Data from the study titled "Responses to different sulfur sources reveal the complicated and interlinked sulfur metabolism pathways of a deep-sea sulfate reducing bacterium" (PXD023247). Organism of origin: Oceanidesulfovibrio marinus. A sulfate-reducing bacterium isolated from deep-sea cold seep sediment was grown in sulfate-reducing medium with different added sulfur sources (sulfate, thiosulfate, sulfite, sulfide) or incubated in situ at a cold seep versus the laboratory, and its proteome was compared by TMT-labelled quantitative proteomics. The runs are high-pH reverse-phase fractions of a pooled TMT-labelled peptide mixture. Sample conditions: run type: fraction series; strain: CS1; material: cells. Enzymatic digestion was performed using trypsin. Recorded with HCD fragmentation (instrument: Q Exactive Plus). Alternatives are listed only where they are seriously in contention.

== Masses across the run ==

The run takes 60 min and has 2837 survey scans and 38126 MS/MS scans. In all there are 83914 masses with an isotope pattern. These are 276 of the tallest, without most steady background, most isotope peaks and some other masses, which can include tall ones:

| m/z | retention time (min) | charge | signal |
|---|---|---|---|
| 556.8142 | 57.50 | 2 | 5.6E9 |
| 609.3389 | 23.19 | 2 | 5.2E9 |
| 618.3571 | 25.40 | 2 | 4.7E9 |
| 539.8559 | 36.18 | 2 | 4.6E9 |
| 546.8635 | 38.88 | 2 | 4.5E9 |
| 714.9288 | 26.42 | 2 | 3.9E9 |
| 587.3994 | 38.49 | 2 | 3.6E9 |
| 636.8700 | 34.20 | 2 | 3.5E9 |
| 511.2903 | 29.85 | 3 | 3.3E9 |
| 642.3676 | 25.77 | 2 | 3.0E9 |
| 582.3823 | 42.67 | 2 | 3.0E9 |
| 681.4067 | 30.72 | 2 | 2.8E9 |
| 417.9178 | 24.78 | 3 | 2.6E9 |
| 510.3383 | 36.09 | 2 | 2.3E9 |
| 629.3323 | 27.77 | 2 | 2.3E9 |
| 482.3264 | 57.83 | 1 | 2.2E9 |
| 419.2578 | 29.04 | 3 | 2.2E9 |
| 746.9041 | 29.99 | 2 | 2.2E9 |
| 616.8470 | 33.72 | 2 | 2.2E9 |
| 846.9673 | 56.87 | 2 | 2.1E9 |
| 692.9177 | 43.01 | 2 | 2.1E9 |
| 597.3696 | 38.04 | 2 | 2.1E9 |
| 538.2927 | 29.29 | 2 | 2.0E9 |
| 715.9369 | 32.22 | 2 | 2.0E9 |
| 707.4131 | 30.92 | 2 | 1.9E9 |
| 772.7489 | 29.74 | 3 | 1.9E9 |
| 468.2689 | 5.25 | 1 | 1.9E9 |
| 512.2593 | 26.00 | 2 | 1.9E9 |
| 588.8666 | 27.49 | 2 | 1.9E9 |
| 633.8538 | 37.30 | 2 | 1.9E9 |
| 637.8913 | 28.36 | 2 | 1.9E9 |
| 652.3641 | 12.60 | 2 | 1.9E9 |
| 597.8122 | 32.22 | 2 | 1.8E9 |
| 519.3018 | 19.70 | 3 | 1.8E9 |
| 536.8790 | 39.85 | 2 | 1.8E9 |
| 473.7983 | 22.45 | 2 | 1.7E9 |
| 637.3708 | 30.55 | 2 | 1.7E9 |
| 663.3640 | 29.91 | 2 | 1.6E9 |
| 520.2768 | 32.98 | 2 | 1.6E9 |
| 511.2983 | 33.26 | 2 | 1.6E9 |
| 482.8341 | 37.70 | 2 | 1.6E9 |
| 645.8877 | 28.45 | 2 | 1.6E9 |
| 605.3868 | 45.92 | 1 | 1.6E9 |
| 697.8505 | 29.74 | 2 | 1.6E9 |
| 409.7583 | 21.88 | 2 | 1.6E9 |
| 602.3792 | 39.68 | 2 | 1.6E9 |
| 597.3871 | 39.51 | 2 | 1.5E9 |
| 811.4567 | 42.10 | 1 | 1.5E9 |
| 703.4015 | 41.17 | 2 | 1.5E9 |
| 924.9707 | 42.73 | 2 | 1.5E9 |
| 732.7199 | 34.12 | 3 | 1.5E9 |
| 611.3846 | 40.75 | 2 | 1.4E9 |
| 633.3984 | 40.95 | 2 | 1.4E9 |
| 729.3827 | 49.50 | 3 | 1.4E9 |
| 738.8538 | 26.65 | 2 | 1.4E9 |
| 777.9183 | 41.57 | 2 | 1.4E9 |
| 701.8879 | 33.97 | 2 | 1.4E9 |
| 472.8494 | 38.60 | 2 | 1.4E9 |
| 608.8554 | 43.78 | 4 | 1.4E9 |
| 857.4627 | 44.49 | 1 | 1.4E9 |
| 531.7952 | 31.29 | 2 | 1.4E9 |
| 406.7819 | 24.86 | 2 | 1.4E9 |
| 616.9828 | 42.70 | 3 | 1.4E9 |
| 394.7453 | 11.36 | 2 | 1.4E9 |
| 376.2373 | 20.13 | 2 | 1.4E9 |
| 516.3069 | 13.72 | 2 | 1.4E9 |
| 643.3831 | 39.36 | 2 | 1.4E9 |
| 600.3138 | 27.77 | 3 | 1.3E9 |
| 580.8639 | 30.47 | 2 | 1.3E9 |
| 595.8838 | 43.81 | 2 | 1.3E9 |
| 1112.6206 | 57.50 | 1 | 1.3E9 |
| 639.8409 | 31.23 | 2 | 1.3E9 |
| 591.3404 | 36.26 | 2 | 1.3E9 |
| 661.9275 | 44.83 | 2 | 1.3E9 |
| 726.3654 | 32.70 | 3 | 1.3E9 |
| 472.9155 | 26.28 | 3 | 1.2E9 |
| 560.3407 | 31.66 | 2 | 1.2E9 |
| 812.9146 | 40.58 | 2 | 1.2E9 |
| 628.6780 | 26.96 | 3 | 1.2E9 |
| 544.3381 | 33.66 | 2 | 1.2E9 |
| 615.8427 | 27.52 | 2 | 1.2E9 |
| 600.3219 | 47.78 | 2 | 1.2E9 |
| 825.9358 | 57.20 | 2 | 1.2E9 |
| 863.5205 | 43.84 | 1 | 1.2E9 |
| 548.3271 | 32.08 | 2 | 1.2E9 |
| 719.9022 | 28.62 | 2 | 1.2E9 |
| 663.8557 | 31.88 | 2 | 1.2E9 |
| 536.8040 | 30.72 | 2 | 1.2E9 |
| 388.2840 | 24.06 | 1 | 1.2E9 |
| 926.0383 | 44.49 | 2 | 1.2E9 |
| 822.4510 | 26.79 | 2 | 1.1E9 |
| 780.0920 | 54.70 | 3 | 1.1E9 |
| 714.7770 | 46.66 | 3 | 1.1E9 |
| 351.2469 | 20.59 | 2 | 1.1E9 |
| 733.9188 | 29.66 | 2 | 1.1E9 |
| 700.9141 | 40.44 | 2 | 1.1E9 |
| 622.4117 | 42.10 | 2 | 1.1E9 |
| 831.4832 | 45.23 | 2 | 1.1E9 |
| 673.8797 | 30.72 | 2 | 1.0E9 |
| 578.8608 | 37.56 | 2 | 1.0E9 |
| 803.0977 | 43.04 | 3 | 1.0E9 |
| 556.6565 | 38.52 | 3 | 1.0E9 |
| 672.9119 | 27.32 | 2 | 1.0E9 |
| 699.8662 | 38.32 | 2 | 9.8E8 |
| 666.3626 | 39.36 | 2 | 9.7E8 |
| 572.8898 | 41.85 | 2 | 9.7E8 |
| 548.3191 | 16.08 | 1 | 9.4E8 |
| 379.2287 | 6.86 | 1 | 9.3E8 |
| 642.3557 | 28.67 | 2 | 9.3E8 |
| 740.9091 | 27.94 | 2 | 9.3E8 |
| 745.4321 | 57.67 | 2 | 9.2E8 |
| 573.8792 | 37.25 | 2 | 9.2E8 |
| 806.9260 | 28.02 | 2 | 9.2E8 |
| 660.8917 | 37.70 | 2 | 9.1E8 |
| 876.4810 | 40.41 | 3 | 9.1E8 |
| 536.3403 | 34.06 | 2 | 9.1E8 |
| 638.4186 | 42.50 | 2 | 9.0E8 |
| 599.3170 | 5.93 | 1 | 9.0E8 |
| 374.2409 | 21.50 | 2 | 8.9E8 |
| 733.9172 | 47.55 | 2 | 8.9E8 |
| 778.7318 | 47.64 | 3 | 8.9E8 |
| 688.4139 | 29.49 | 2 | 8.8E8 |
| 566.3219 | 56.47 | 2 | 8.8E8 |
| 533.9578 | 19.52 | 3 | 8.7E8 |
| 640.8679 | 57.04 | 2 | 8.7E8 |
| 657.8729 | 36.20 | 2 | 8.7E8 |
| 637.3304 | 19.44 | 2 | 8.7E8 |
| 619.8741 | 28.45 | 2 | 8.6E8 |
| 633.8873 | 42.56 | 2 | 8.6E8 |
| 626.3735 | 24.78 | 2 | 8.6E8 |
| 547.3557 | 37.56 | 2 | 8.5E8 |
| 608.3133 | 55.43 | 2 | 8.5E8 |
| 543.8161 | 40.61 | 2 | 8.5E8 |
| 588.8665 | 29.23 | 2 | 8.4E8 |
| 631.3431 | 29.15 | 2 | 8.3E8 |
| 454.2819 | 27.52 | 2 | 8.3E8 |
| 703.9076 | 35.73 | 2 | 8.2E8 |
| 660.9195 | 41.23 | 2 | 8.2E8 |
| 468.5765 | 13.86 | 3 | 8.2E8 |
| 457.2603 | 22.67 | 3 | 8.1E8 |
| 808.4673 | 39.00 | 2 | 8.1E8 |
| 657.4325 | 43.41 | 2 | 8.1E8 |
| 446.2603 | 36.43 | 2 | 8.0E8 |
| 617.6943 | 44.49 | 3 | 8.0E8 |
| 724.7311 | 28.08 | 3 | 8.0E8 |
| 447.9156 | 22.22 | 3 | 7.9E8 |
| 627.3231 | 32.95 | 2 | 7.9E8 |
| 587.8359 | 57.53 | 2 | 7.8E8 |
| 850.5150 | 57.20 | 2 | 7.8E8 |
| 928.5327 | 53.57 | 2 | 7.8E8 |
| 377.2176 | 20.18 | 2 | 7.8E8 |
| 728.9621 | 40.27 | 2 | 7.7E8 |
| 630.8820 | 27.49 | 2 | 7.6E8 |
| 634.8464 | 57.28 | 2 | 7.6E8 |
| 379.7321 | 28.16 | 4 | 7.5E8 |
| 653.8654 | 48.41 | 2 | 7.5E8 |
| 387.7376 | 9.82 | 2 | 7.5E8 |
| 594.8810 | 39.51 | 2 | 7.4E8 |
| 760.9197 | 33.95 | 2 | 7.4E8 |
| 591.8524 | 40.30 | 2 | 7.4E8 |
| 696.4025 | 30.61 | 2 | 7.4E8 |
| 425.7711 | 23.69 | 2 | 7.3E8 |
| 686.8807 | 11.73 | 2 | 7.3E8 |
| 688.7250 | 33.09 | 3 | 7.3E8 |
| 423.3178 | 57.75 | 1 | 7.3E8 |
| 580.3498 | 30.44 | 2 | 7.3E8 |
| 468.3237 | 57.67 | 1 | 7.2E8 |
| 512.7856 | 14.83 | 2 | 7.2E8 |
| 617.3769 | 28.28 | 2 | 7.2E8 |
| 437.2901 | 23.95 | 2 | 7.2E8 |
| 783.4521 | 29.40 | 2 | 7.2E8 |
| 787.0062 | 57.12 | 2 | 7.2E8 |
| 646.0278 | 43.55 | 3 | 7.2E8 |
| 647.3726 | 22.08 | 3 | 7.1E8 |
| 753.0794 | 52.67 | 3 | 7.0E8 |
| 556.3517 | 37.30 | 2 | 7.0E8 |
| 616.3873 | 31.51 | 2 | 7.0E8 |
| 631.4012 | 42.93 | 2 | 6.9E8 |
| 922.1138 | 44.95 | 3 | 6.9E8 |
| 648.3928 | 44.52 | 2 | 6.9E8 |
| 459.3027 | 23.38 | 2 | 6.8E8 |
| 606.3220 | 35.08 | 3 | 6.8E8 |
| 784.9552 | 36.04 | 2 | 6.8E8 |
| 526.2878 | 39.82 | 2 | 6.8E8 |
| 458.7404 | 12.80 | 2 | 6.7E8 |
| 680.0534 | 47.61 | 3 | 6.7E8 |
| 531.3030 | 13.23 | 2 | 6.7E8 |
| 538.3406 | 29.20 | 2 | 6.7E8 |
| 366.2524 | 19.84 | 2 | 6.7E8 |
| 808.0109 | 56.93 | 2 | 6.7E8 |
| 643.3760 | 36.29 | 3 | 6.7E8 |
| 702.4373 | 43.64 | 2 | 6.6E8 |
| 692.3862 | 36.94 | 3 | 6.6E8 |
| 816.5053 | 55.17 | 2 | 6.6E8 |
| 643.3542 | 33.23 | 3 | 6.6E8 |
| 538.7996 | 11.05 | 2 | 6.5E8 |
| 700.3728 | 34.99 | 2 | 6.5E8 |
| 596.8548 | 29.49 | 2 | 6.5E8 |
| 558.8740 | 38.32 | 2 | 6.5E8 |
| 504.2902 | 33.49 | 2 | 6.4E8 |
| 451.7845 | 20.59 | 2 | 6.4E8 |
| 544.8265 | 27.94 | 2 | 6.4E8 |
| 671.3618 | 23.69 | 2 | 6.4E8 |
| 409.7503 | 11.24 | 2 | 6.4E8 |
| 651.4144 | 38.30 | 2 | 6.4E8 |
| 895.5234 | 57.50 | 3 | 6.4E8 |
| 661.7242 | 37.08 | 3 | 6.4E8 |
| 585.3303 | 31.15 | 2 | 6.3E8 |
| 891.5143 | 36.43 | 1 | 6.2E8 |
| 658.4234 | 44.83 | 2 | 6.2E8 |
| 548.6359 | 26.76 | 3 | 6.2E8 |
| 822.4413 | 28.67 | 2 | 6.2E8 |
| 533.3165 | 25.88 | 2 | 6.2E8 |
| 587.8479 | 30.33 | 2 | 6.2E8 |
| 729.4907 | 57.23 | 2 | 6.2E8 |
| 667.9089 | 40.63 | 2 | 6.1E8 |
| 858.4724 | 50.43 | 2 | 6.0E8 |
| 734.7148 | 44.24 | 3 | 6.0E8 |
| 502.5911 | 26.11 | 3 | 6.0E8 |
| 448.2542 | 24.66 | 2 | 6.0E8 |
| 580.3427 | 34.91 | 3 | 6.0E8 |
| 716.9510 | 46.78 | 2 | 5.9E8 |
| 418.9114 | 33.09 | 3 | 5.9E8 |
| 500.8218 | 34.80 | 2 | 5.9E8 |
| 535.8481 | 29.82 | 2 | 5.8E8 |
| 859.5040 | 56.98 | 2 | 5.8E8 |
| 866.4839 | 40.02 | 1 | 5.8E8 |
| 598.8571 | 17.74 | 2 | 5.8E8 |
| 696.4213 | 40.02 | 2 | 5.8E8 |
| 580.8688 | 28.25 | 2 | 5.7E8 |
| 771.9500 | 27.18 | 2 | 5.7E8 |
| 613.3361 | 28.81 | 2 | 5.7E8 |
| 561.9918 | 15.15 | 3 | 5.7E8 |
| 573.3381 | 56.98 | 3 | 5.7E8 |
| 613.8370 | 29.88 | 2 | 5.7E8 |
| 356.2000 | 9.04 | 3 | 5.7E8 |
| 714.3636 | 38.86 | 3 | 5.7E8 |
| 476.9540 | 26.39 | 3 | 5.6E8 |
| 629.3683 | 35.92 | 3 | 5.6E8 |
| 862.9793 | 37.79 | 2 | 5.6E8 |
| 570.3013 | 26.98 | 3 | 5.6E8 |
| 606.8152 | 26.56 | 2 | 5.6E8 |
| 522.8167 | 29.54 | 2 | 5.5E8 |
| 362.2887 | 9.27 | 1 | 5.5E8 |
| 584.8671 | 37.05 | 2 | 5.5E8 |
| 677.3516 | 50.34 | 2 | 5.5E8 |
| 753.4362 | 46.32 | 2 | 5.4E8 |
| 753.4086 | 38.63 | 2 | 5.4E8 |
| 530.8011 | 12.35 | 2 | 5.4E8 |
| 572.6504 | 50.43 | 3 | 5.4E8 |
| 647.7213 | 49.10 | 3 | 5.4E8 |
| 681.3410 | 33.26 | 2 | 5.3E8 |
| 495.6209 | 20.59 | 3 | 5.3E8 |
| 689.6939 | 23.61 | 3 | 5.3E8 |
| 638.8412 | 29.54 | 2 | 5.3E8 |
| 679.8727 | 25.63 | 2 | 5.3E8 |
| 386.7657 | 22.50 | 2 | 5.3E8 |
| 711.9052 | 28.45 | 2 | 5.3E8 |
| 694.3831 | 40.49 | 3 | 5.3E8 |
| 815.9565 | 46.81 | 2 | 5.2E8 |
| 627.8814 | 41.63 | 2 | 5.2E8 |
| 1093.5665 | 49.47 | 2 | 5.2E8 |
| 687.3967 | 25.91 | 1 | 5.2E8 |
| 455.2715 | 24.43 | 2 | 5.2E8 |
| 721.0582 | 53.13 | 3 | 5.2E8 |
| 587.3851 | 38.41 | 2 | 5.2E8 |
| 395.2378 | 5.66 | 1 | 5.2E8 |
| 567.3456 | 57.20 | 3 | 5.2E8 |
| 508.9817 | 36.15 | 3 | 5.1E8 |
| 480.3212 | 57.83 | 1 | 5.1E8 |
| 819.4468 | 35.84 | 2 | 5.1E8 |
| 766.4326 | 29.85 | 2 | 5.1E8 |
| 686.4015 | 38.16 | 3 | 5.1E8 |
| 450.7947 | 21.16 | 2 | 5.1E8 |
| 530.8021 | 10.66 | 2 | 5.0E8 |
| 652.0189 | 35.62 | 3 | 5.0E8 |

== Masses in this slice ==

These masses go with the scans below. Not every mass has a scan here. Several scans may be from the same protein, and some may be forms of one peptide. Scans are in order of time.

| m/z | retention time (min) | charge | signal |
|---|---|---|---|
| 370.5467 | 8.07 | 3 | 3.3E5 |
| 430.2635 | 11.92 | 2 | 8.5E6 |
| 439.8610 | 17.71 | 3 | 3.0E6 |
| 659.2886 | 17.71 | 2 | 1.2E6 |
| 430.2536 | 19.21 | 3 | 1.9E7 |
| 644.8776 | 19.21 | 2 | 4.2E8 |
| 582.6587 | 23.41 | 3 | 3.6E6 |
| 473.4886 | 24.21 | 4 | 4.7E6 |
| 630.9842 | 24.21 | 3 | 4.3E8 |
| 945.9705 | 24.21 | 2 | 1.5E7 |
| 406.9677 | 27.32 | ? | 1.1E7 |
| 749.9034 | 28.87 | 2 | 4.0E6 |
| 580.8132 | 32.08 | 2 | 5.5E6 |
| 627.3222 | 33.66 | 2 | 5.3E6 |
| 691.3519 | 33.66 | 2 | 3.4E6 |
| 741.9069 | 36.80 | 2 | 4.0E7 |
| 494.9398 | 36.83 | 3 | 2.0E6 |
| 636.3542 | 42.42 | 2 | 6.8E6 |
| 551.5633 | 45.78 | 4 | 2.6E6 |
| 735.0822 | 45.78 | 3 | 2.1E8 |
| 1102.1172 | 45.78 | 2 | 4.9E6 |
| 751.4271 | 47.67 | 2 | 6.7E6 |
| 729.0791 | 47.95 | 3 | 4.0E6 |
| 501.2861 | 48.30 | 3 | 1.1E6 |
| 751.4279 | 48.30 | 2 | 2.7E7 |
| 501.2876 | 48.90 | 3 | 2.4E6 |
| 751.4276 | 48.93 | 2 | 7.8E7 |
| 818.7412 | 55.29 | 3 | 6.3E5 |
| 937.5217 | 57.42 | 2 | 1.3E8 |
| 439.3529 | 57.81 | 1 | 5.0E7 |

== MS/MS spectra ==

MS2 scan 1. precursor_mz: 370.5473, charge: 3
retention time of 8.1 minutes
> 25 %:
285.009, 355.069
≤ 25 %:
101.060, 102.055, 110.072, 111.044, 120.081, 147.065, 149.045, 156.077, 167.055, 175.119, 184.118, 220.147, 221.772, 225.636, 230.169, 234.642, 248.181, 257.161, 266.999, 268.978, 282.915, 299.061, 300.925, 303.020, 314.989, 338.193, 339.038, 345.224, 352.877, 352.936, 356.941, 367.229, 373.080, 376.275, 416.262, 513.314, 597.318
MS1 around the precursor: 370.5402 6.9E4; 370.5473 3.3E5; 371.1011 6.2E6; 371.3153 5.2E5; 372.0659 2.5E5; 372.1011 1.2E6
Assignment: [+229.1629]-HTEPAGIR (90%)
Protein: ATP-binding cassette domain-containing protein (DQK91_08595, A0A6P1ZHH9)
Ions assigned:
175.119 → y1
345.224 → y3
416.262 → y4
513.314 → y5
257.161 → y5(2+)
367.229 → b1
184.118 → b1(2+)
234.642 → b2(2+)
597.318 → b3
225.636 → b2-H2O(2+)
102.055 → Imm-E
110.072 → Imm-H
230.169 → cleaved tag

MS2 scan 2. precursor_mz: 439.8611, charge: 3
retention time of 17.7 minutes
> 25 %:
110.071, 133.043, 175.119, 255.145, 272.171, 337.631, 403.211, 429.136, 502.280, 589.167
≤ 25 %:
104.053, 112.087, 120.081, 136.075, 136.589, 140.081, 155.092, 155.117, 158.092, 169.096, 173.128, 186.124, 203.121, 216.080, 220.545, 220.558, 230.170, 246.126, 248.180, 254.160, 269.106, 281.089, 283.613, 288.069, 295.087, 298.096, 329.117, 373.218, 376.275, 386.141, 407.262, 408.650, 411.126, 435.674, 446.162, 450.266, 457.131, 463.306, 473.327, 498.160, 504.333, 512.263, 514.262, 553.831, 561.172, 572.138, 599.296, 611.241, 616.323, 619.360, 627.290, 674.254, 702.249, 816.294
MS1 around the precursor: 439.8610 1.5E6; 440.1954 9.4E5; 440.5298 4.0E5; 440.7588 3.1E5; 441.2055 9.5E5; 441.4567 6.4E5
Assignment: C[+57.0215]MHC[+57.0215]INVMPR (99%)
Protein: Dissimilatory-type sulfite reductase subunit alpha (dsrA, A0A6P1ZMT0)
Ions assigned:
175.119 → y1
272.171 → y2
136.589 → y2(2+)
403.211 → y3
502.280 → y4
616.323 → y5
429.136 → b3
589.167 → b4
295.087 → b4(2+)
702.249 → b5
816.294 → b6
408.650 → b6(2+)
158.092 → y1-NH3
254.160 → y2-H2O
255.145 → y2-NH3
599.296 → y5-NH3
411.126 → b3-H2O
133.043 → a1
561.172 → a4
674.254 → a5
269.106 → internal MH
298.096 → internal HC[+57.0215]
104.053 → Imm-M
110.071 → Imm-H
112.087 → Imm-R-NH3

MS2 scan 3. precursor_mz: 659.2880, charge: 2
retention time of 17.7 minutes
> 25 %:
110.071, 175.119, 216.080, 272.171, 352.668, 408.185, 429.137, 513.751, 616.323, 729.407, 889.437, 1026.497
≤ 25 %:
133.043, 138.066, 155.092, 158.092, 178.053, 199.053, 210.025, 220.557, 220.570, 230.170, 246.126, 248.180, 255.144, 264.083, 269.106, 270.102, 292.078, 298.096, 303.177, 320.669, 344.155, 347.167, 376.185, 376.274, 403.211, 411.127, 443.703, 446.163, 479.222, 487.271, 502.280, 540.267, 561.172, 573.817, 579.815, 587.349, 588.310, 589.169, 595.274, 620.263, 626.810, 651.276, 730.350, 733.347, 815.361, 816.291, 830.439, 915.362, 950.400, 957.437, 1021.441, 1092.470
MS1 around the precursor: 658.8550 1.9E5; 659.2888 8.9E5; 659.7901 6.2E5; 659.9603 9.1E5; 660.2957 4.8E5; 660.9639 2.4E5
Same neutral mass as scan 2, in a different charge state and at about the same time. The peaks in common include scan 2's b3, b4, b6, y1, y2, y3, y4 and y5.
Assignment: C[+57.0215]MHC[+57.0215]INVMPR (99%)
Protein: Dissimilatory-type sulfite reductase subunit alpha (dsrA, A0A6P1ZMT0)
Ions assigned:
175.119 → y1
272.171 → y2
403.211 → y3
502.280 → y4
616.323 → y5
729.407 → y6
889.437 → y7
1026.497 → y8
513.751 → y8(2+)
292.078 → b2
429.137 → b3
589.169 → b4
816.291 → b6
915.362 → b7
158.092 → y1-NH3
255.144 → y2-NH3
411.127 → b3-H2O
133.043 → a1
264.083 → a2
561.172 → a4
269.106 → internal MH
270.102 → internal HC[+57.0215]-CO
298.096 → internal HC[+57.0215]
110.071 → Imm-H

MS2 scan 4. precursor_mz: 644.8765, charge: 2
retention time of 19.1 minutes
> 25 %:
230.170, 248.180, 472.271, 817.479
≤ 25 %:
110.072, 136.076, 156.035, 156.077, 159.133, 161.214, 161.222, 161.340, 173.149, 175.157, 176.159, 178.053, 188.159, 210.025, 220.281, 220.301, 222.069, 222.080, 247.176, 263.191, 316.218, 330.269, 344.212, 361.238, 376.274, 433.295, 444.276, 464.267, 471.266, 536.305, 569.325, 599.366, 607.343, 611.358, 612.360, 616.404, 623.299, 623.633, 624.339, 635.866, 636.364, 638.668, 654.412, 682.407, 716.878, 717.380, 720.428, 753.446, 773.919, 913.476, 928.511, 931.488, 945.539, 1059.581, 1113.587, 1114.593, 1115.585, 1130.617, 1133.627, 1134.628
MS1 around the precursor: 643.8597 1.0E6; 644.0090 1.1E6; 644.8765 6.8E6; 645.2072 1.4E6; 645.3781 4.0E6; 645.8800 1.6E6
Assignment: [+229.1629]-NQPLAC[+57.0215]K[+229.1629] (99%)
Protein: Transcriptional regulator (DQK91_08615, A0A6P1ZHX4)
Ions assigned:
376.274 → y1
536.305 → y2
607.343 → y3
720.428 → y4
817.479 → y5
945.539 → y6
344.212 → b1
472.271 → b2
569.325 → b3
682.407 → b4
753.446 → b5
913.476 → b6
928.511 → y6-NH3
316.218 → a1
444.276 → a2
654.412 → a4
635.866 → prec-H2O(2+)
636.364 → prec-NH3(2+)
230.170 → cleaved tag

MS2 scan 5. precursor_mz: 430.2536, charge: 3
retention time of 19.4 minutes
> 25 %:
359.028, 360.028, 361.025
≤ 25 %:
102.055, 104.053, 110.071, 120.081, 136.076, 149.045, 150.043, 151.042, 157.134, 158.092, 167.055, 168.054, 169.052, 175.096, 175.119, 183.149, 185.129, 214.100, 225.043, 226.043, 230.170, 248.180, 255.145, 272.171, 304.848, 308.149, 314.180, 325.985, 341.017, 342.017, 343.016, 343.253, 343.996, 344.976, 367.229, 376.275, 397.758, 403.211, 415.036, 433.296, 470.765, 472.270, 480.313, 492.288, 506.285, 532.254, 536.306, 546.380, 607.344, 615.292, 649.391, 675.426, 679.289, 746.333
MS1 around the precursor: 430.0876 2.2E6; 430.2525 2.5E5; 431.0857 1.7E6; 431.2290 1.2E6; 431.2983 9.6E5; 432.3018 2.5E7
Same neutral mass as scan 4, in a different charge state and at about the same time. Shared peaks include scan 4's b2, y1, y2 and y3.
Assignment: [+229.1629]-NQPLAC[+57.0215]K[+229.1629] (90%)
Protein: Transcriptional regulator (DQK91_08615, A0A6P1ZHX4)
Ions assigned:
376.275 → y1
536.306 → y2
607.344 → y3
472.270 → b2
230.170 → cleaved tag

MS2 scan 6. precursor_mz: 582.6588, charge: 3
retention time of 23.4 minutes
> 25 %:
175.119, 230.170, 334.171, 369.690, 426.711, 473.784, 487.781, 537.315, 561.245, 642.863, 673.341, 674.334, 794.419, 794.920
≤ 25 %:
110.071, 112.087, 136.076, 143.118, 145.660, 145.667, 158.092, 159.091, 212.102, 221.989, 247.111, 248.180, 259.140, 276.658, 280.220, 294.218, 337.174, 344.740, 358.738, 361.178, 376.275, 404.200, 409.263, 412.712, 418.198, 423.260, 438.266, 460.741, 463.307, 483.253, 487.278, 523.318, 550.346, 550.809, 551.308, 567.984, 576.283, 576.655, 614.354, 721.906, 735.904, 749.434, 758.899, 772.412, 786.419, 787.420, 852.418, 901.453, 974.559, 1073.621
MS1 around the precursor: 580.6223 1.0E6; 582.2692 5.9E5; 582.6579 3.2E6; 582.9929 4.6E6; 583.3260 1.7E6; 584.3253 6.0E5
Assignment: [+229.1629]-K[+229.1629]EEEVPGGWTR (99%)
Protein: Dissimilatory-type sulfite reductase subunit alpha (dsrA, A0A6P1ZMT0)
Ions assigned:
175.119 → y1
576.283 → y5
673.341 → y6
337.174 → y6(2+)
772.412 → y7
901.453 → y8
294.218 → b1(2+)
358.738 → b2(2+)
423.260 → b3(2+)
974.559 → b4
487.781 → b4(2+)
1073.621 → b5
537.315 → b5(2+)
614.354 → b7(2+)
642.863 → b8(2+)
735.904 → b9(2+)
786.419 → b10(2+)
158.092 → y1-NH3
259.140 → y2-NH3
576.655 → prec-H2O(3+)
212.102 → internal PGG
112.087 → Imm-R-NH3
159.091 → Imm-W
230.170 → cleaved tag

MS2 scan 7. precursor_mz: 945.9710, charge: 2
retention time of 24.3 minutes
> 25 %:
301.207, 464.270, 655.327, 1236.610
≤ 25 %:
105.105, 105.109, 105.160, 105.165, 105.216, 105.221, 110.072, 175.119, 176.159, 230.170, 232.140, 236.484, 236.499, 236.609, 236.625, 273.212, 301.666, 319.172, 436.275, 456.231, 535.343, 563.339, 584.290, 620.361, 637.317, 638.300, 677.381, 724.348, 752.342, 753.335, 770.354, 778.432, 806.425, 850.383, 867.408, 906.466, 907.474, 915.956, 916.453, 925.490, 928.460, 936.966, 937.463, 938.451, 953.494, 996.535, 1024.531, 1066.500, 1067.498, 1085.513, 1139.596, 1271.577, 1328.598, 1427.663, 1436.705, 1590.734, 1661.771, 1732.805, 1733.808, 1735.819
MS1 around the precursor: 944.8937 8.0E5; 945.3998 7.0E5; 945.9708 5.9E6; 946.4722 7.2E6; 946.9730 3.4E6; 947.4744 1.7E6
Assignment: [+229.1629]-AYVGGEFAPN[+0.9840]AGAHSGR (99%)
Protein: Dissimilatory-type sulfite reductase subunit alpha (dsrA, A0A6P1ZMT0)
Ions assigned:
175.119 → y1
232.140 → y2
319.172 → y3
456.231 → y4
584.290 → y6
655.327 → y7
770.354 → y8
867.408 → y9
938.451 → y10
1085.513 → y11
1271.577 → y13
1328.598 → y14
1427.663 → y15
1590.734 → y16
301.207 → b1
464.270 → b2
563.339 → b3
620.361 → b4
677.381 → b5
806.425 → b6
953.494 → b7
1024.531 → b8
1236.610 → b10
637.317 → y7-H2O
638.300 → y7-NH3
752.342 → y8-H2O
850.383 → y9-NH3
1067.498 → y11-H2O
273.212 → a1
436.275 → a2
535.343 → a3
778.432 → a6
996.535 → a8
936.966 → prec-H2O(2+)
937.463 → prec-NH3(2+)
110.072 → Imm-H
230.170 → cleaved tag

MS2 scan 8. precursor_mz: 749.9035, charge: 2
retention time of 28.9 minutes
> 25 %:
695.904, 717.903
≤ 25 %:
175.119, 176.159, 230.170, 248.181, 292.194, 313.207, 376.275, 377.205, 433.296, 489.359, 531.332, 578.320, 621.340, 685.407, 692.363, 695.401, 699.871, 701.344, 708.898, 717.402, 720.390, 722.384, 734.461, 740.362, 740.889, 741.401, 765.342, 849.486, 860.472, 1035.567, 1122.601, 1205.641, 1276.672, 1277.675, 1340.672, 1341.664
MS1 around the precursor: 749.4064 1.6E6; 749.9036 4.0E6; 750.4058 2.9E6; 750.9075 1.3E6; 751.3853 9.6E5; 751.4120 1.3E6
Assignment: [+229.1629]-M[+15.9949]SWDGSTLK[+229.1629] (90%)
Protein: Dissimilatory-type sulfite reductase subunit alpha (dsrA, A0A6P1ZMT0)
Ions assigned:
376.275 → y1
489.359 → y2
734.461 → y5
849.486 → y6
1035.567 → y7
1122.601 → y8
377.205 → b1
765.342 → b4
701.344 → b4-CH4SO
717.903 → prec-CH4SO(2+)
740.889 → prec-H2O(2+)
230.170 → cleaved tag

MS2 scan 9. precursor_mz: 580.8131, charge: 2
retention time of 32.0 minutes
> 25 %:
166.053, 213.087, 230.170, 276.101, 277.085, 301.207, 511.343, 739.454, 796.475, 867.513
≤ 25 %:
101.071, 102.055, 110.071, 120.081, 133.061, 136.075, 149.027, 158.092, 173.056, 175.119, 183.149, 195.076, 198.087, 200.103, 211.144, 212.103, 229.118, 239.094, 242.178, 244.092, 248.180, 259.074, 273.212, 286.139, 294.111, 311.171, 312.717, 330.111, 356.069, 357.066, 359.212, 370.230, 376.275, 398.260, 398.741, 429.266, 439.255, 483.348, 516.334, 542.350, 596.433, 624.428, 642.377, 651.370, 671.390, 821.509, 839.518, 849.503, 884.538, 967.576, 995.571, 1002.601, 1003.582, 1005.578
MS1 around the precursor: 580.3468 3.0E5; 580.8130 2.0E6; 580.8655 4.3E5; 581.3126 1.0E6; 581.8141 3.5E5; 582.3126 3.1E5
Assignment: [+229.1629]-APILDGAQM[+15.9949] (99%)
Protein: Dissimilatory-type sulfite reductase subunit alpha (dsrA, A0A6P1ZMT0)
Ions assigned:
166.053 → y1
294.111 → y2
301.207 → b1
398.260 → b2
511.343 → b3
624.428 → b4
739.454 → b5
796.475 → b6
867.513 → b7
995.571 → b8
102.055 → y1-CH4SO
276.101 → y2-H2O
277.085 → y2-NH3
849.503 → b7-H2O
273.212 → a1
483.348 → a3
596.433 → a4
839.518 → a7
967.576 → a8
173.056 → internal DG
183.149 → internal PI-CO
200.103 → internal AQ
211.144 → internal PI
229.118 → internal LD
244.092 → internal DGA
286.139 → internal LDG
439.255 → internal PILD
101.071 → Imm-Q
230.170 → cleaved tag

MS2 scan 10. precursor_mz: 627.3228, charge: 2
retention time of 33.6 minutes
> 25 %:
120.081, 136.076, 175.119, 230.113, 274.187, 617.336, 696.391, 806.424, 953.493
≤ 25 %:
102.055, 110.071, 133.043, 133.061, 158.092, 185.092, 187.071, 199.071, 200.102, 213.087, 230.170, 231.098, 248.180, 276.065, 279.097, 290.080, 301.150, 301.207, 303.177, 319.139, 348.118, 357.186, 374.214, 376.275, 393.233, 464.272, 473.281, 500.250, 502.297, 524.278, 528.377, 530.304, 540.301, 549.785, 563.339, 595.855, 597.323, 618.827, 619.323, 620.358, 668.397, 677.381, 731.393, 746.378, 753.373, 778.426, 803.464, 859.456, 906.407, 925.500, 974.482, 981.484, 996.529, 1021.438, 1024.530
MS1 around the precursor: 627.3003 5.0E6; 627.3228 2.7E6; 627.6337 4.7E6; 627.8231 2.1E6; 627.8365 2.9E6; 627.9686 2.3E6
Against scan 7, the neutral mass is about 637.30 Da lighter. Shared peaks include that scan's b1, b2, b3, b4, b5, b6, b7 and b8. Shifted by that mass: that scan's y8 to 133.061 (y1 here), y9 to 230.113 (y2 here), y10 to 301.150 (y3 here).
Assignment: [+229.1629]-AYVGGEFAPN (99%)
Protein: Dissimilatory-type sulfite reductase subunit alpha (dsrA, A0A6P1ZMT0)
Ions assigned:
133.061 → y1
230.113 → y2
301.150 → y3
301.207 → b1
464.272 → b2
563.339 → b3
620.358 → b4
677.381 → b5
806.424 → b6
953.493 → b7
1024.530 → b8
213.087 → y2-NH3
778.426 → a6
925.500 → a7
996.529 → a8
187.071 → internal GE
102.055 → Imm-E
120.081 → Imm-F
136.076 → Imm-Y
230.170 → cleaved tag

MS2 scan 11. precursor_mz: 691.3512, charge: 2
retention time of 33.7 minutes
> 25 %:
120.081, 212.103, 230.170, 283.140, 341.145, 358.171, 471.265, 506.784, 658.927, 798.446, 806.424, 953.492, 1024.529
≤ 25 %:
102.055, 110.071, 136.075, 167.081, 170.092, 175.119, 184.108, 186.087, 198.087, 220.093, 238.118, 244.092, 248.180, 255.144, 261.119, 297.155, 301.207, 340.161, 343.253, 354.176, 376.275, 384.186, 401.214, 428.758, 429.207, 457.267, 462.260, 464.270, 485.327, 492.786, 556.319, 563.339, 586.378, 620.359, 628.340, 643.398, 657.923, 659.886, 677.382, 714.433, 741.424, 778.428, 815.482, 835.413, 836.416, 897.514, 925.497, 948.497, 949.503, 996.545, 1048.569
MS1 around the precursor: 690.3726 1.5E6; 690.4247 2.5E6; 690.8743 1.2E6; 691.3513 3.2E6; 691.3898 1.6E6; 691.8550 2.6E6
Against scan 10, the neutral mass is about 128.06 Da heavier. The two peak together, so the shorter may have broken off the longer in the ion source. The peaks in common include scan 10's b1, b2, b3, b4, b5, b6, b7 and b8. Moved by the same mass: scan 10's y1 to 261.119 (y3 here), y2 to 358.171 (y4 here), y3 to 429.207 (y5 here).
Assignment: [+229.1629]-AYVGGEFAPNAG (99%)
Protein: Dissimilatory-type sulfite reductase subunit alpha (dsrA, A0A6P1ZMT0)
Ions assigned:
261.119 → y3
358.171 → y4
429.207 → y5
301.207 → b1
464.270 → b2
563.339 → b3
620.359 → b4
677.382 → b5
806.424 → b6
953.492 → b7
1024.529 → b8
244.092 → y3-NH3
340.161 → y4-H2O
341.145 → y4-NH3
778.428 → a6
925.497 → a7
283.140 → internal APN
354.176 → internal APNA
102.055 → Imm-E
120.081 → Imm-F
136.075 → Imm-Y
230.170 → cleaved tag

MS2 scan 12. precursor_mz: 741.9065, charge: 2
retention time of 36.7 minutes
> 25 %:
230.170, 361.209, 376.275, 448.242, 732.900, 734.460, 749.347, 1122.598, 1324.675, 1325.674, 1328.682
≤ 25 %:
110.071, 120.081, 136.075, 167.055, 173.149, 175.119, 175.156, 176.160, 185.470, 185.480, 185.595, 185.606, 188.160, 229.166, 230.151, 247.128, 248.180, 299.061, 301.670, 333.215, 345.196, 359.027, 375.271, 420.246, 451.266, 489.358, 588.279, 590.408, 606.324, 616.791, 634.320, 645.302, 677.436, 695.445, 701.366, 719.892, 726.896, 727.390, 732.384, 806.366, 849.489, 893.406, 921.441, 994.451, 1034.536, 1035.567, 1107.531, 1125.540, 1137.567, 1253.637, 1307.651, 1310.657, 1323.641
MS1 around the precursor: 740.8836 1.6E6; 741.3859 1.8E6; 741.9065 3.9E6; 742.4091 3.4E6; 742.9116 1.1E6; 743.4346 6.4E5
Against scan 8, this peptide measures about 15.99 Da lighter. The peaks in common include scan 8's y1, y2, y5, y6, y7 and y8. Moved by the same mass: scan 8's b1 to 361.209, b4 to 749.347.
Assignment: [+229.1629]-MSWDGSTLK[+229.1629] (99%)
Protein: Dissimilatory-type sulfite reductase subunit alpha (dsrA, A0A6P1ZMT0)
Ions assigned:
376.275 → y1
489.358 → y2
590.408 → y3
677.436 → y4
734.460 → y5
849.489 → y6
1035.567 → y7
1122.598 → y8
361.209 → b1
448.242 → b2
634.320 → b3
749.347 → b4
806.366 → b5
893.406 → b6
994.451 → b7
1107.531 → b8
333.215 → a1
420.246 → a2
606.324 → a3
732.900 → prec-H2O(2+)
230.170 → cleaved tag

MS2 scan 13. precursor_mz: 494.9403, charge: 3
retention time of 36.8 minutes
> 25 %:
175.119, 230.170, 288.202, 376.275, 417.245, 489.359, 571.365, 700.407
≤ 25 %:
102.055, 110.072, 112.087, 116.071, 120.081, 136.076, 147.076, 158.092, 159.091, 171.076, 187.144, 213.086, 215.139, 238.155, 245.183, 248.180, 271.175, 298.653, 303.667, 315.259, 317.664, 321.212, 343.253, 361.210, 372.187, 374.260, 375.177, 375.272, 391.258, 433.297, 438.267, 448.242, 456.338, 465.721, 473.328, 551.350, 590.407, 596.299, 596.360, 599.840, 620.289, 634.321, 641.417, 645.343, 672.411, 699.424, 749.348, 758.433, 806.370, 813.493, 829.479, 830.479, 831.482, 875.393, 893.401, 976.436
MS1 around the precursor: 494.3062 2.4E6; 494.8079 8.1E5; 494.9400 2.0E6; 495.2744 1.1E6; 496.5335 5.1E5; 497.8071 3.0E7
The same neutral mass as scan 12, in a different charge state and at about the same time. Recurring here: scan 12's b2, b3, b4, b5, b6, y1, y2 and y3.
Assignment: [+229.1629]-MSWDGSTLK[+229.1629] (99%)
Protein: Dissimilatory-type sulfite reductase subunit alpha (dsrA, A0A6P1ZMT0)
Ions assigned:
376.275 → y1
489.359 → y2
245.183 → y2(2+)
590.407 → y3
361.210 → b1
448.242 → b2
634.321 → b3
749.348 → b4
806.370 → b5
893.401 → b6
831.482 → y6-H2O
875.393 → b6-H2O
976.436 → b7-H2O
159.091 → Imm-W
230.170 → cleaved tag

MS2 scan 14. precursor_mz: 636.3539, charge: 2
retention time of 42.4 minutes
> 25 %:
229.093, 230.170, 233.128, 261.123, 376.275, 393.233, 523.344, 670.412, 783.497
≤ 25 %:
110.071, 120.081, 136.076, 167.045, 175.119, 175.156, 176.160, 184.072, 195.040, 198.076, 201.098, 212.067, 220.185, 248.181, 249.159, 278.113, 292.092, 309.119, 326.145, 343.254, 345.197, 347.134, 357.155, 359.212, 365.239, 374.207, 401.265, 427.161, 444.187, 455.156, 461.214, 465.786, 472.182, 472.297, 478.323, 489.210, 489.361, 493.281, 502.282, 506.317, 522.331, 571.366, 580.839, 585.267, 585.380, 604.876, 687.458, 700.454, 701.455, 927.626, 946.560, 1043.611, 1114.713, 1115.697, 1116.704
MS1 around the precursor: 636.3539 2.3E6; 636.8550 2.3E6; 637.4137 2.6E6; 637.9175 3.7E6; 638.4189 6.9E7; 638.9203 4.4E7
Assignment: NNPYIFFK[+229.1629] (99%)
Protein: Dissimilatory-type sulfite reductase subunit alpha (dsrA, A0A6P1ZMT0)
Ions assigned:
376.275 → y1
523.344 → y2
670.412 → y3
783.497 → y4
946.560 → y5
1043.611 → y6
229.093 → b2
326.145 → b3
489.210 → b4
506.317 → y2-NH3
212.067 → b2-NH3
309.119 → b3-NH3
472.182 → b4-NH3
585.267 → b5-NH3
201.098 → a2
461.214 → a4
233.128 → internal PY-CO
261.123 → internal PY
374.207 → internal PYI
120.081 → Imm-F
136.076 → Imm-Y
230.170 → cleaved tag

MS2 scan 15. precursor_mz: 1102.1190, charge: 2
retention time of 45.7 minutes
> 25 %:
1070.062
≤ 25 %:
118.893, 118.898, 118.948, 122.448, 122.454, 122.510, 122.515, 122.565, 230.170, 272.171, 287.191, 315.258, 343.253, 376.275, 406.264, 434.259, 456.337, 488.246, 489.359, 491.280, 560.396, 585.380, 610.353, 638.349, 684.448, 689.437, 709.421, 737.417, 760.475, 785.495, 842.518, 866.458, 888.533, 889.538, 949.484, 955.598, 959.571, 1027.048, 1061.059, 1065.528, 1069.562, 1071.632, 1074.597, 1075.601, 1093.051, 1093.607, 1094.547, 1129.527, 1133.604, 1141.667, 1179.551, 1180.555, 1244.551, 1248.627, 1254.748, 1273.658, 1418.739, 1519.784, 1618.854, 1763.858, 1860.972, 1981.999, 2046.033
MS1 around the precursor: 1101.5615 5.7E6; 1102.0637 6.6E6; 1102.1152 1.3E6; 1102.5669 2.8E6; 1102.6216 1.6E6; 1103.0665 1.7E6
Assignment: [+229.1629]-LLEVTGIDAIPQHVSEPR (99%)
Protein: Dissimilatory-type sulfite reductase subunit alpha (dsrA, A0A6P1ZMT0)
Ions assigned:
272.171 → y2
488.246 → y4
949.484 → y8
1133.604 → y10
1248.627 → y11
1418.739 → y13
1519.784 → y14
1618.854 → y15
1860.972 → y17
343.253 → b1
456.337 → b2
585.380 → b3
684.448 → b4
785.495 → b5
842.518 → b6
955.598 → b7
1141.667 → b9
1254.748 → b10
315.258 → a1
1093.607 → prec-NH3(2+)
230.170 → cleaved tag
Further peaks fit a co-eluting peptide: [+229.1629]-GFGFVEM[+15.9949]DDAGAAEAIK[+229.1629]/2 at m/z 1101.56, with y1 376.275, b2 434.259, y2 489.359, b3 491.280, y3 560.396, b4 638.349, y4 689.437, b5 737.417, y5 760.475, b6 866.458, y7 888.533, y8 959.571, y9 1074.597

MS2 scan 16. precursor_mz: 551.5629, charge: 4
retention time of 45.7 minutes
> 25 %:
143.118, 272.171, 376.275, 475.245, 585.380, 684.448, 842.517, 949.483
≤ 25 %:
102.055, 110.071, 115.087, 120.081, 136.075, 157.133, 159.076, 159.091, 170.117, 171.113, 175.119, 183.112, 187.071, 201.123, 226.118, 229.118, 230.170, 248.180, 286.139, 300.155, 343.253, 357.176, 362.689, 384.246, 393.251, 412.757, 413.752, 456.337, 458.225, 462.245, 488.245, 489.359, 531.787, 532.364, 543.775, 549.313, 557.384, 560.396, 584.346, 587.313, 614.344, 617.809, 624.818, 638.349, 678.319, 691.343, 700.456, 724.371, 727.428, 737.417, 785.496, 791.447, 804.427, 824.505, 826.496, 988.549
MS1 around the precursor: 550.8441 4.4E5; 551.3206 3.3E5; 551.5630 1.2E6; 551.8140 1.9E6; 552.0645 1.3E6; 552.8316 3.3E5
Same neutral mass as scan 15, in a different charge state and at about the same time. Shared peaks include that scan's b2, b3, b4, b5, b6, y2, y4 and y8.
Assignment: [+229.1629]-LLEVTGIDAIPQHVSEPR (99%)
Protein: Dissimilatory-type sulfite reductase subunit alpha (dsrA, A0A6P1ZMT0)
Ions assigned:
175.119 → y1
272.171 → y2
488.245 → y4
587.313 → y5
724.371 → y6
362.689 → y6(2+)
949.483 → y8
475.245 → y8(2+)
531.787 → y9(2+)
624.818 → y11(2+)
343.253 → b1
456.337 → b2
585.380 → b3
684.448 → b4
785.496 → b5
842.517 → b6
824.505 → b6-H2O
557.384 → a3
143.118 → internal GI-CO
159.076 → internal TG
171.113 → internal GI
183.112 → internal VT-H2O
187.071 → internal DA
201.123 → internal VT
226.118 → internal PQ
229.118 → internal EV
286.139 → internal GID
300.155 → internal IDA
357.176 → internal GIDA
462.245 → internal PQHV
678.319 → internal PQHVSE
102.055 → Imm-E
110.071 → Imm-H
230.170 → cleaved tag

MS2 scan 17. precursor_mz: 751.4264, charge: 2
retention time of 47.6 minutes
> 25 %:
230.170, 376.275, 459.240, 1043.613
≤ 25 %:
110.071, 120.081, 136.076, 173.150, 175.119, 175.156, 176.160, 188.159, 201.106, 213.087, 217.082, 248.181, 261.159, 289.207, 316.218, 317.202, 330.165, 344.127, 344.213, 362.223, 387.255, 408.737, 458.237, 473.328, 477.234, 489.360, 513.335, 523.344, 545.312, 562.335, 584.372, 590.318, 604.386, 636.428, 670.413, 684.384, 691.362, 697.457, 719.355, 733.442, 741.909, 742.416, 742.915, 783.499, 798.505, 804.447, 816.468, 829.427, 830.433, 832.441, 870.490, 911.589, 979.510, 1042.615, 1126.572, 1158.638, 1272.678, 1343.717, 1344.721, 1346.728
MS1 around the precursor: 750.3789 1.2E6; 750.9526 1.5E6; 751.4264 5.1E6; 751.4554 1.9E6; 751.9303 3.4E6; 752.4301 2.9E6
Against scan 14, this peptide measures about 230.14 Da heavier. Recurring here: that scan's y1, y2, y3, y4 and y6. Moved by the same mass: that scan's b2 to 459.240, b4 to 719.355.
Assignment: [+229.1629]-NN[+0.9840]PYIFFK[+229.1629] (99%)
Protein: Dissimilatory-type sulfite reductase subunit alpha (dsrA, A0A6P1ZMT0)
Ions assigned:
376.275 → y1
523.344 → y2
670.413 → y3
783.499 → y4
1043.613 → y6
1158.638 → y7
344.213 → b1
459.240 → b2
719.355 → b4
832.441 → b5
979.510 → b6
1126.572 → b7
316.218 → a1
691.362 → a4
804.447 → a5
742.416 → prec-H2O(2+)
742.915 → prec-NH3(2+)
213.087 → internal N[+0.9840]P
261.159 → internal IF
120.081 → Imm-F
136.076 → Imm-Y
230.170 → cleaved tag

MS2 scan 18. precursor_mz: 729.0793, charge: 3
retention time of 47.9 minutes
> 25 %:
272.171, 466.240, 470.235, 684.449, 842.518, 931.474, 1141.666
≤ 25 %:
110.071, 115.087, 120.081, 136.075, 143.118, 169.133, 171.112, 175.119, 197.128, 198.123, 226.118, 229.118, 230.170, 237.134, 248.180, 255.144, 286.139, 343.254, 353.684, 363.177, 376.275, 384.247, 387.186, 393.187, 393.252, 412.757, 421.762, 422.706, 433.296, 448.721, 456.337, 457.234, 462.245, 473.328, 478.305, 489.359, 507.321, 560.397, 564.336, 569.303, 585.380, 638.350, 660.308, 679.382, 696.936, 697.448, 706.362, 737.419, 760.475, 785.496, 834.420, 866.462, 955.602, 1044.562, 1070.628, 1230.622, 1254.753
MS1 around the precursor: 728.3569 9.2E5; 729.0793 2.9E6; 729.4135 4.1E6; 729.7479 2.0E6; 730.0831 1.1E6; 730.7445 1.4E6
Relative to scan 16, this peptide measures about 18.01 Da lighter. The peaks in common include that scan's b1, b2, b3, b4, b5, b6, y1 and y2. Moved by the same mass, divided by the ion's charge: scan 16's y4 to 470.235, y5 to 569.303, y6 to 706.362, y6(2+) to 353.684, y8 to 931.474.
Assignment: [+229.1629]-LLEVTGIDAIPQHVS[-18.0106]EPR (55%) or [+229.1629]-LLEVTGIDAIPQHVSE[-18.0106]PR (35%)
Positional isomers that this scan does not fully resolve.
Protein: Dissimilatory-type sulfite reductase subunit alpha (dsrA, A0A6P1ZMT0)
Ions assigned, taking the likeliest candidate:
175.119 → y1
272.171 → y2
470.235 → y4
569.303 → y5
706.362 → y6
353.684 → y6(2+)
834.420 → y7
931.474 → y8
466.240 → y8(2+)
1044.562 → y9
1230.622 → y11
343.254 → b1
456.337 → b2
585.380 → b3
684.449 → b4
785.496 → b5
842.518 → b6
955.602 → b7
1070.628 → b8
1141.666 → b9
1254.753 → b10
255.144 → y2-NH3
457.234 → y8-H2O(2+)
143.118 → internal GI-CO
171.112 → internal GI
198.123 → internal PQ-CO
226.118 → internal PQ
229.118 → internal EV
237.134 → internal HV
286.139 → internal GID
363.177 → internal PQH
387.186 → internal EVTG
462.245 → internal PQHV
660.308 → internal PQHVS[-18.0106]E
110.071 → Imm-H
230.170 → cleaved tag

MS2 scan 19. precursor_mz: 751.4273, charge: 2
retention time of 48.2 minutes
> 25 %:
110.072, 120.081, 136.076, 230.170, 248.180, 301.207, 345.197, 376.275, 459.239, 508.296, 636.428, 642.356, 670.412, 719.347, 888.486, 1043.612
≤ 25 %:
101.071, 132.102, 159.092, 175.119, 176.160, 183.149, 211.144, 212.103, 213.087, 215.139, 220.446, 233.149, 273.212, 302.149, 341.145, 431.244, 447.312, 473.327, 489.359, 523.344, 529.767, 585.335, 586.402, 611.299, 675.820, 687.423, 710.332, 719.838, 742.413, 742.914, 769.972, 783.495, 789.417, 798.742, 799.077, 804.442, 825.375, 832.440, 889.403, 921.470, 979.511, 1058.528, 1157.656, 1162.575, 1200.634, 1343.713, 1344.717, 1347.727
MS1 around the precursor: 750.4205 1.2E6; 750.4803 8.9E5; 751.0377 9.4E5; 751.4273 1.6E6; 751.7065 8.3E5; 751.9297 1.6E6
The same precursor as scan 17. A modification may sit on another residue here, which would move the fragments between the two sites. The peaks in common include scan 17's b2, b5, b6, y1, y2, y3, y4 and y6.
Assignment: [+229.1629]-N[+0.9840]NPYIFFK[+229.1629] (99%)
Protein: Dissimilatory-type sulfite reductase subunit alpha (dsrA, A0A6P1ZMT0)
Ions assigned:
376.275 → y1
523.344 → y2
670.412 → y3
783.495 → y4
1043.612 → y6
1157.656 → y7
345.197 → b1
459.239 → b2
832.440 → b5
979.511 → b6
431.244 → a2
804.442 → a5
742.914 → prec-NH3(2+)
120.081 → Imm-F
136.076 → Imm-Y
230.170 → cleaved tag

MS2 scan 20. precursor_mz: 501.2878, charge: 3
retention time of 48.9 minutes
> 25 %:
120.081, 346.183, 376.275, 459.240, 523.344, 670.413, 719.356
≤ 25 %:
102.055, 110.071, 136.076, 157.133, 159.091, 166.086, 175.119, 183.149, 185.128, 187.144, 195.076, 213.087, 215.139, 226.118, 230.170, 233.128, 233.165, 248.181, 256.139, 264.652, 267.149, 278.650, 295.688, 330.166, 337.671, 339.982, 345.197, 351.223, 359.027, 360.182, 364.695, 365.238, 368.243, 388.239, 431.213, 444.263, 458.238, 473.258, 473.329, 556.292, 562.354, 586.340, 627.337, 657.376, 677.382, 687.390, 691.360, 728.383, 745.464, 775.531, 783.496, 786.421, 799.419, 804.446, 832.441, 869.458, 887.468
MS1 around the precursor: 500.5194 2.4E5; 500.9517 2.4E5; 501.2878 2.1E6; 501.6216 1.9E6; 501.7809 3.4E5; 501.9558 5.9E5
The same neutral mass as scan 19, at another charge. Recurring here: scan 19's b1, b2, b5, y1, y2, y3 and y4.
Assignment: [+229.1629]-N[+0.9840]NPYIFFK[+229.1629] (98%)
Protein: Dissimilatory-type sulfite reductase subunit alpha (dsrA, A0A6P1ZMT0)
Ions assigned:
376.275 → y1
523.344 → y2
670.413 → y3
783.496 → y4
345.197 → b1
459.240 → b2
556.292 → b3
719.356 → b4
832.441 → b5
691.360 → a4
804.446 → a5
120.081 → Imm-F
136.076 → Imm-Y
230.170 → cleaved tag

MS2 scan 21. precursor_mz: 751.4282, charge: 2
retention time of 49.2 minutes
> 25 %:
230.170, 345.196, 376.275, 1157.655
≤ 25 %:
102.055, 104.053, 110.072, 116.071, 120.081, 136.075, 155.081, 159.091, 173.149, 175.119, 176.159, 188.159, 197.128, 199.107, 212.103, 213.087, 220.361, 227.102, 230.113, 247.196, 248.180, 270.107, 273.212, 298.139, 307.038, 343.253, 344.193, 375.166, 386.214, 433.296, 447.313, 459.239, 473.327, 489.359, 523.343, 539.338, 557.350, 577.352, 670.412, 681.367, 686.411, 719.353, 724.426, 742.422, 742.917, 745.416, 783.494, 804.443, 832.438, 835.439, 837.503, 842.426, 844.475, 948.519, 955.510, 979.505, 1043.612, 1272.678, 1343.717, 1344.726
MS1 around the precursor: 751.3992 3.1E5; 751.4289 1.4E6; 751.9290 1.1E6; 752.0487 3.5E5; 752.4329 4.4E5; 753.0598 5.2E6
Same neutral mass as scan 20, at another charge and at about the same time. Recurring here: scan 20's b1, b2, b4, b5, y1, y2, y3 and y4.
Assignment: [+229.1629]-N[+0.9840]NPYIFFK[+229.1629] (99%)
Protein: Dissimilatory-type sulfite reductase subunit alpha (dsrA, A0A6P1ZMT0)
Ions assigned:
376.275 → y1
523.343 → y2
670.412 → y3
783.494 → y4
1043.612 → y6
1157.655 → y7
345.196 → b1
459.239 → b2
719.353 → b4
832.438 → b5
979.505 → b6
804.443 → a5
742.422 → prec-H2O(2+)
742.917 → prec-NH3(2+)
212.103 → internal NP
375.166 → internal NPY
120.081 → Imm-F
136.075 → Imm-Y
230.170 → cleaved tag

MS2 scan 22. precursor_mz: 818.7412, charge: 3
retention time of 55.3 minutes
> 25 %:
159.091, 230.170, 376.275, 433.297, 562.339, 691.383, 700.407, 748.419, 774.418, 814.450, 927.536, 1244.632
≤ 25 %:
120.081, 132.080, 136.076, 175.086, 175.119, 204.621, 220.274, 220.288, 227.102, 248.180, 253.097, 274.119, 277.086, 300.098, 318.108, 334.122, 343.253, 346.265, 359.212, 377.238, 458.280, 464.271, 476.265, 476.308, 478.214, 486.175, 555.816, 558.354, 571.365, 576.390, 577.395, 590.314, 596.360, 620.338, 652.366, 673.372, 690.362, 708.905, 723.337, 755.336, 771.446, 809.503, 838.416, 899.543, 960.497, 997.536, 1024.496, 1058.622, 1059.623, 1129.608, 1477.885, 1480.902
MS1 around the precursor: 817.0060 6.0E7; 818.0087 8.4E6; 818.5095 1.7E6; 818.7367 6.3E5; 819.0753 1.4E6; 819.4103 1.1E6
Assignment: [+229.1629]-EVIENIW[+15.9949]DWWM[+15.9949]EEGK[+229.1629] (90%)
Protein: Dissimilatory-type sulfite reductase subunit alpha (dsrA, A0A6P1ZMT0)
Ions assigned:
376.275 → y1
433.297 → y2
562.339 → y3
691.383 → y4
838.416 → y5
1024.496 → y6
359.212 → b1
458.280 → b2
571.365 → b3
700.407 → b4
814.450 → b5
927.536 → b6
1129.608 → b7
1244.632 → b8
673.372 → y4-H2O
774.418 → y5-CH4SO
960.497 → y6-CH4SO
755.336 → y9-H2O(2+)
899.543 → a6
277.086 → internal M[+15.9949]E
318.108 → internal W[+15.9949]D
334.122 → internal WM[+15.9949]
159.091 → Imm-W
230.170 → cleaved tag

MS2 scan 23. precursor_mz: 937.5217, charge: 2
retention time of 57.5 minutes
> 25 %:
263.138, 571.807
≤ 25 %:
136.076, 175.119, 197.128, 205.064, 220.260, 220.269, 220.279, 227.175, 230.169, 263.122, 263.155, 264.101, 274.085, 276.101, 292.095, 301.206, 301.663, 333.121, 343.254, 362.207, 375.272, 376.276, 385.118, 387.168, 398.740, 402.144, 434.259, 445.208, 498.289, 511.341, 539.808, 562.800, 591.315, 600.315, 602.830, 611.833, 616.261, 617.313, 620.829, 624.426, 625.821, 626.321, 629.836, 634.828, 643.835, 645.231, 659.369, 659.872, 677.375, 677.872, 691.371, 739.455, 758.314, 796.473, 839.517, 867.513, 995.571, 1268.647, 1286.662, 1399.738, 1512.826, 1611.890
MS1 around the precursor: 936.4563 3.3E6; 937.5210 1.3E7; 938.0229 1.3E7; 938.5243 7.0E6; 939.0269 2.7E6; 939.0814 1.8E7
Compared with scan 9, this peptide measures about 713.42 Da heavier. Recurring here: scan 9's b1, b3, b4, b5, b6, b7 and b8.
Assignment: [+229.1629]-APILDGAQM[+15.9949]GSLLVPF (99%)
Protein: Dissimilatory-type sulfite reductase subunit alpha (dsrA, A0A6P1ZMT0)
Ions assigned:
263.138 → y2
362.207 → y3
301.206 → b1
511.341 → b3
624.426 → b4
739.455 → b5
796.473 → b6
867.513 → b7
995.571 → b8
1286.662 → b11
1399.738 → b12
1512.826 → b13
1611.890 → b14
1268.647 → b11-H2O
839.517 → a7
197.128 → internal VP
205.064 → internal M[+15.9949]G
227.175 → internal IL
274.085 → internal M[+15.9949]GS-H2O
276.101 → internal QM[+15.9949]
292.095 → internal M[+15.9949]GS
333.121 → internal QM[+15.9949]G
230.169 → cleaved tag

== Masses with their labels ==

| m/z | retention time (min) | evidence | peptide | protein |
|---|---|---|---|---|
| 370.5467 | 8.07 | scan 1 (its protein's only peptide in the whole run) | [+229.1629]-HTEPAGIR | ATP-binding cassette domain-containing protein (A0A6P1ZHH9) (rests on one peptide) |
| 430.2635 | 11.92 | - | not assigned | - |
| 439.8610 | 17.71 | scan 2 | C[+57.0215]MHC[+57.0215]INVMPR | dsrA |
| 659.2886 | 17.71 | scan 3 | C[+57.0215]MHC[+57.0215]INVMPR | dsrA |
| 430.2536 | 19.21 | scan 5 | [+229.1629]-NQPLAC[+57.0215]K[+229.1629] | Transcriptional regulator (A0A6P1ZHX4) |
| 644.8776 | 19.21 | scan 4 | [+229.1629]-NQPLAC[+57.0215]K[+229.1629] | Transcriptional regulator (A0A6P1ZHX4) |
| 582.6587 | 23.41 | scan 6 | [+229.1629]-K[+229.1629]EEEVPGGWTR | dsrA |
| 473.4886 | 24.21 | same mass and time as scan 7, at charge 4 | [+229.1629]-AYVGGEFAPN[+0.9840]AGAHSGR | dsrA |
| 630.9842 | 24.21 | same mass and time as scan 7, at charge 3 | [+229.1629]-AYVGGEFAPN[+0.9840]AGAHSGR | dsrA |
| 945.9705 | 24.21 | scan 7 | [+229.1629]-AYVGGEFAPN[+0.9840]AGAHSGR | dsrA |
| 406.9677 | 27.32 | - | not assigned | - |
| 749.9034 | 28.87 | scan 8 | [+229.1629]-M[+15.9949]SWDGSTLK[+229.1629] | dsrA |
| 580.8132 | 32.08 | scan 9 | [+229.1629]-APILDGAQM[+15.9949] | dsrA |
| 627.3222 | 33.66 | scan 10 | [+229.1629]-AYVGGEFAPN | dsrA |
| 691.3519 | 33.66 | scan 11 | [+229.1629]-AYVGGEFAPNAG | dsrA |
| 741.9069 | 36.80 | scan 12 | [+229.1629]-MSWDGSTLK[+229.1629] | dsrA |
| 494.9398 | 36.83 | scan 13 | [+229.1629]-MSWDGSTLK[+229.1629] | dsrA |
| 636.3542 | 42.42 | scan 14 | NNPYIFFK[+229.1629] | dsrA |
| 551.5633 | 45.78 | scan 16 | [+229.1629]-LLEVTGIDAIPQHVSEPR | dsrA |
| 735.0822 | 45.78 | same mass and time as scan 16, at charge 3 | [+229.1629]-LLEVTGIDAIPQHVSEPR | dsrA |
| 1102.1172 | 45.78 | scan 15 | [+229.1629]-LLEVTGIDAIPQHVSEPR | dsrA |
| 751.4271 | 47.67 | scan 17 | [+229.1629]-NN[+0.9840]PYIFFK[+229.1629] | dsrA |
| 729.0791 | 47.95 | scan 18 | [+229.1629]-LLEVTGIDAIPQHVS[-18.0106]EPR (site uncertain) | dsrA |
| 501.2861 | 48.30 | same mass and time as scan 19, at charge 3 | [+229.1629]-N[+0.9840]NPYIFFK[+229.1629] | dsrA |
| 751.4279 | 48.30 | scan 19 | [+229.1629]-N[+0.9840]NPYIFFK[+229.1629] | dsrA |
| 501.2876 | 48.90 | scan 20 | [+229.1629]-N[+0.9840]NPYIFFK[+229.1629] | dsrA |
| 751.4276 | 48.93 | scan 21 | [+229.1629]-N[+0.9840]NPYIFFK[+229.1629] | dsrA |
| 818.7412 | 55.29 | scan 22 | [+229.1629]-EVIENIW[+15.9949]DWWM[+15.9949]EEGK[+229.1629] | dsrA |
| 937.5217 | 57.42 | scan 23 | [+229.1629]-APILDGAQM[+15.9949]GSLLVPF | dsrA |
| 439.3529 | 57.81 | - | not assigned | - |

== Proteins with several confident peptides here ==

- Scans 2, 3, 6, 7, 8, 9, 10, 11, 12, 13, 14, 15, 16, 17, 18, 19, 20, 21, 22 and 23: 11 peptides of Dissimilatory-type sulfite reductase subunit alpha (dsrA, A0A6P1ZMT0). These scans cover residues 253-269, 289-297, 306-315, 333-348, 360-374 and 391-426 of its 437 residues.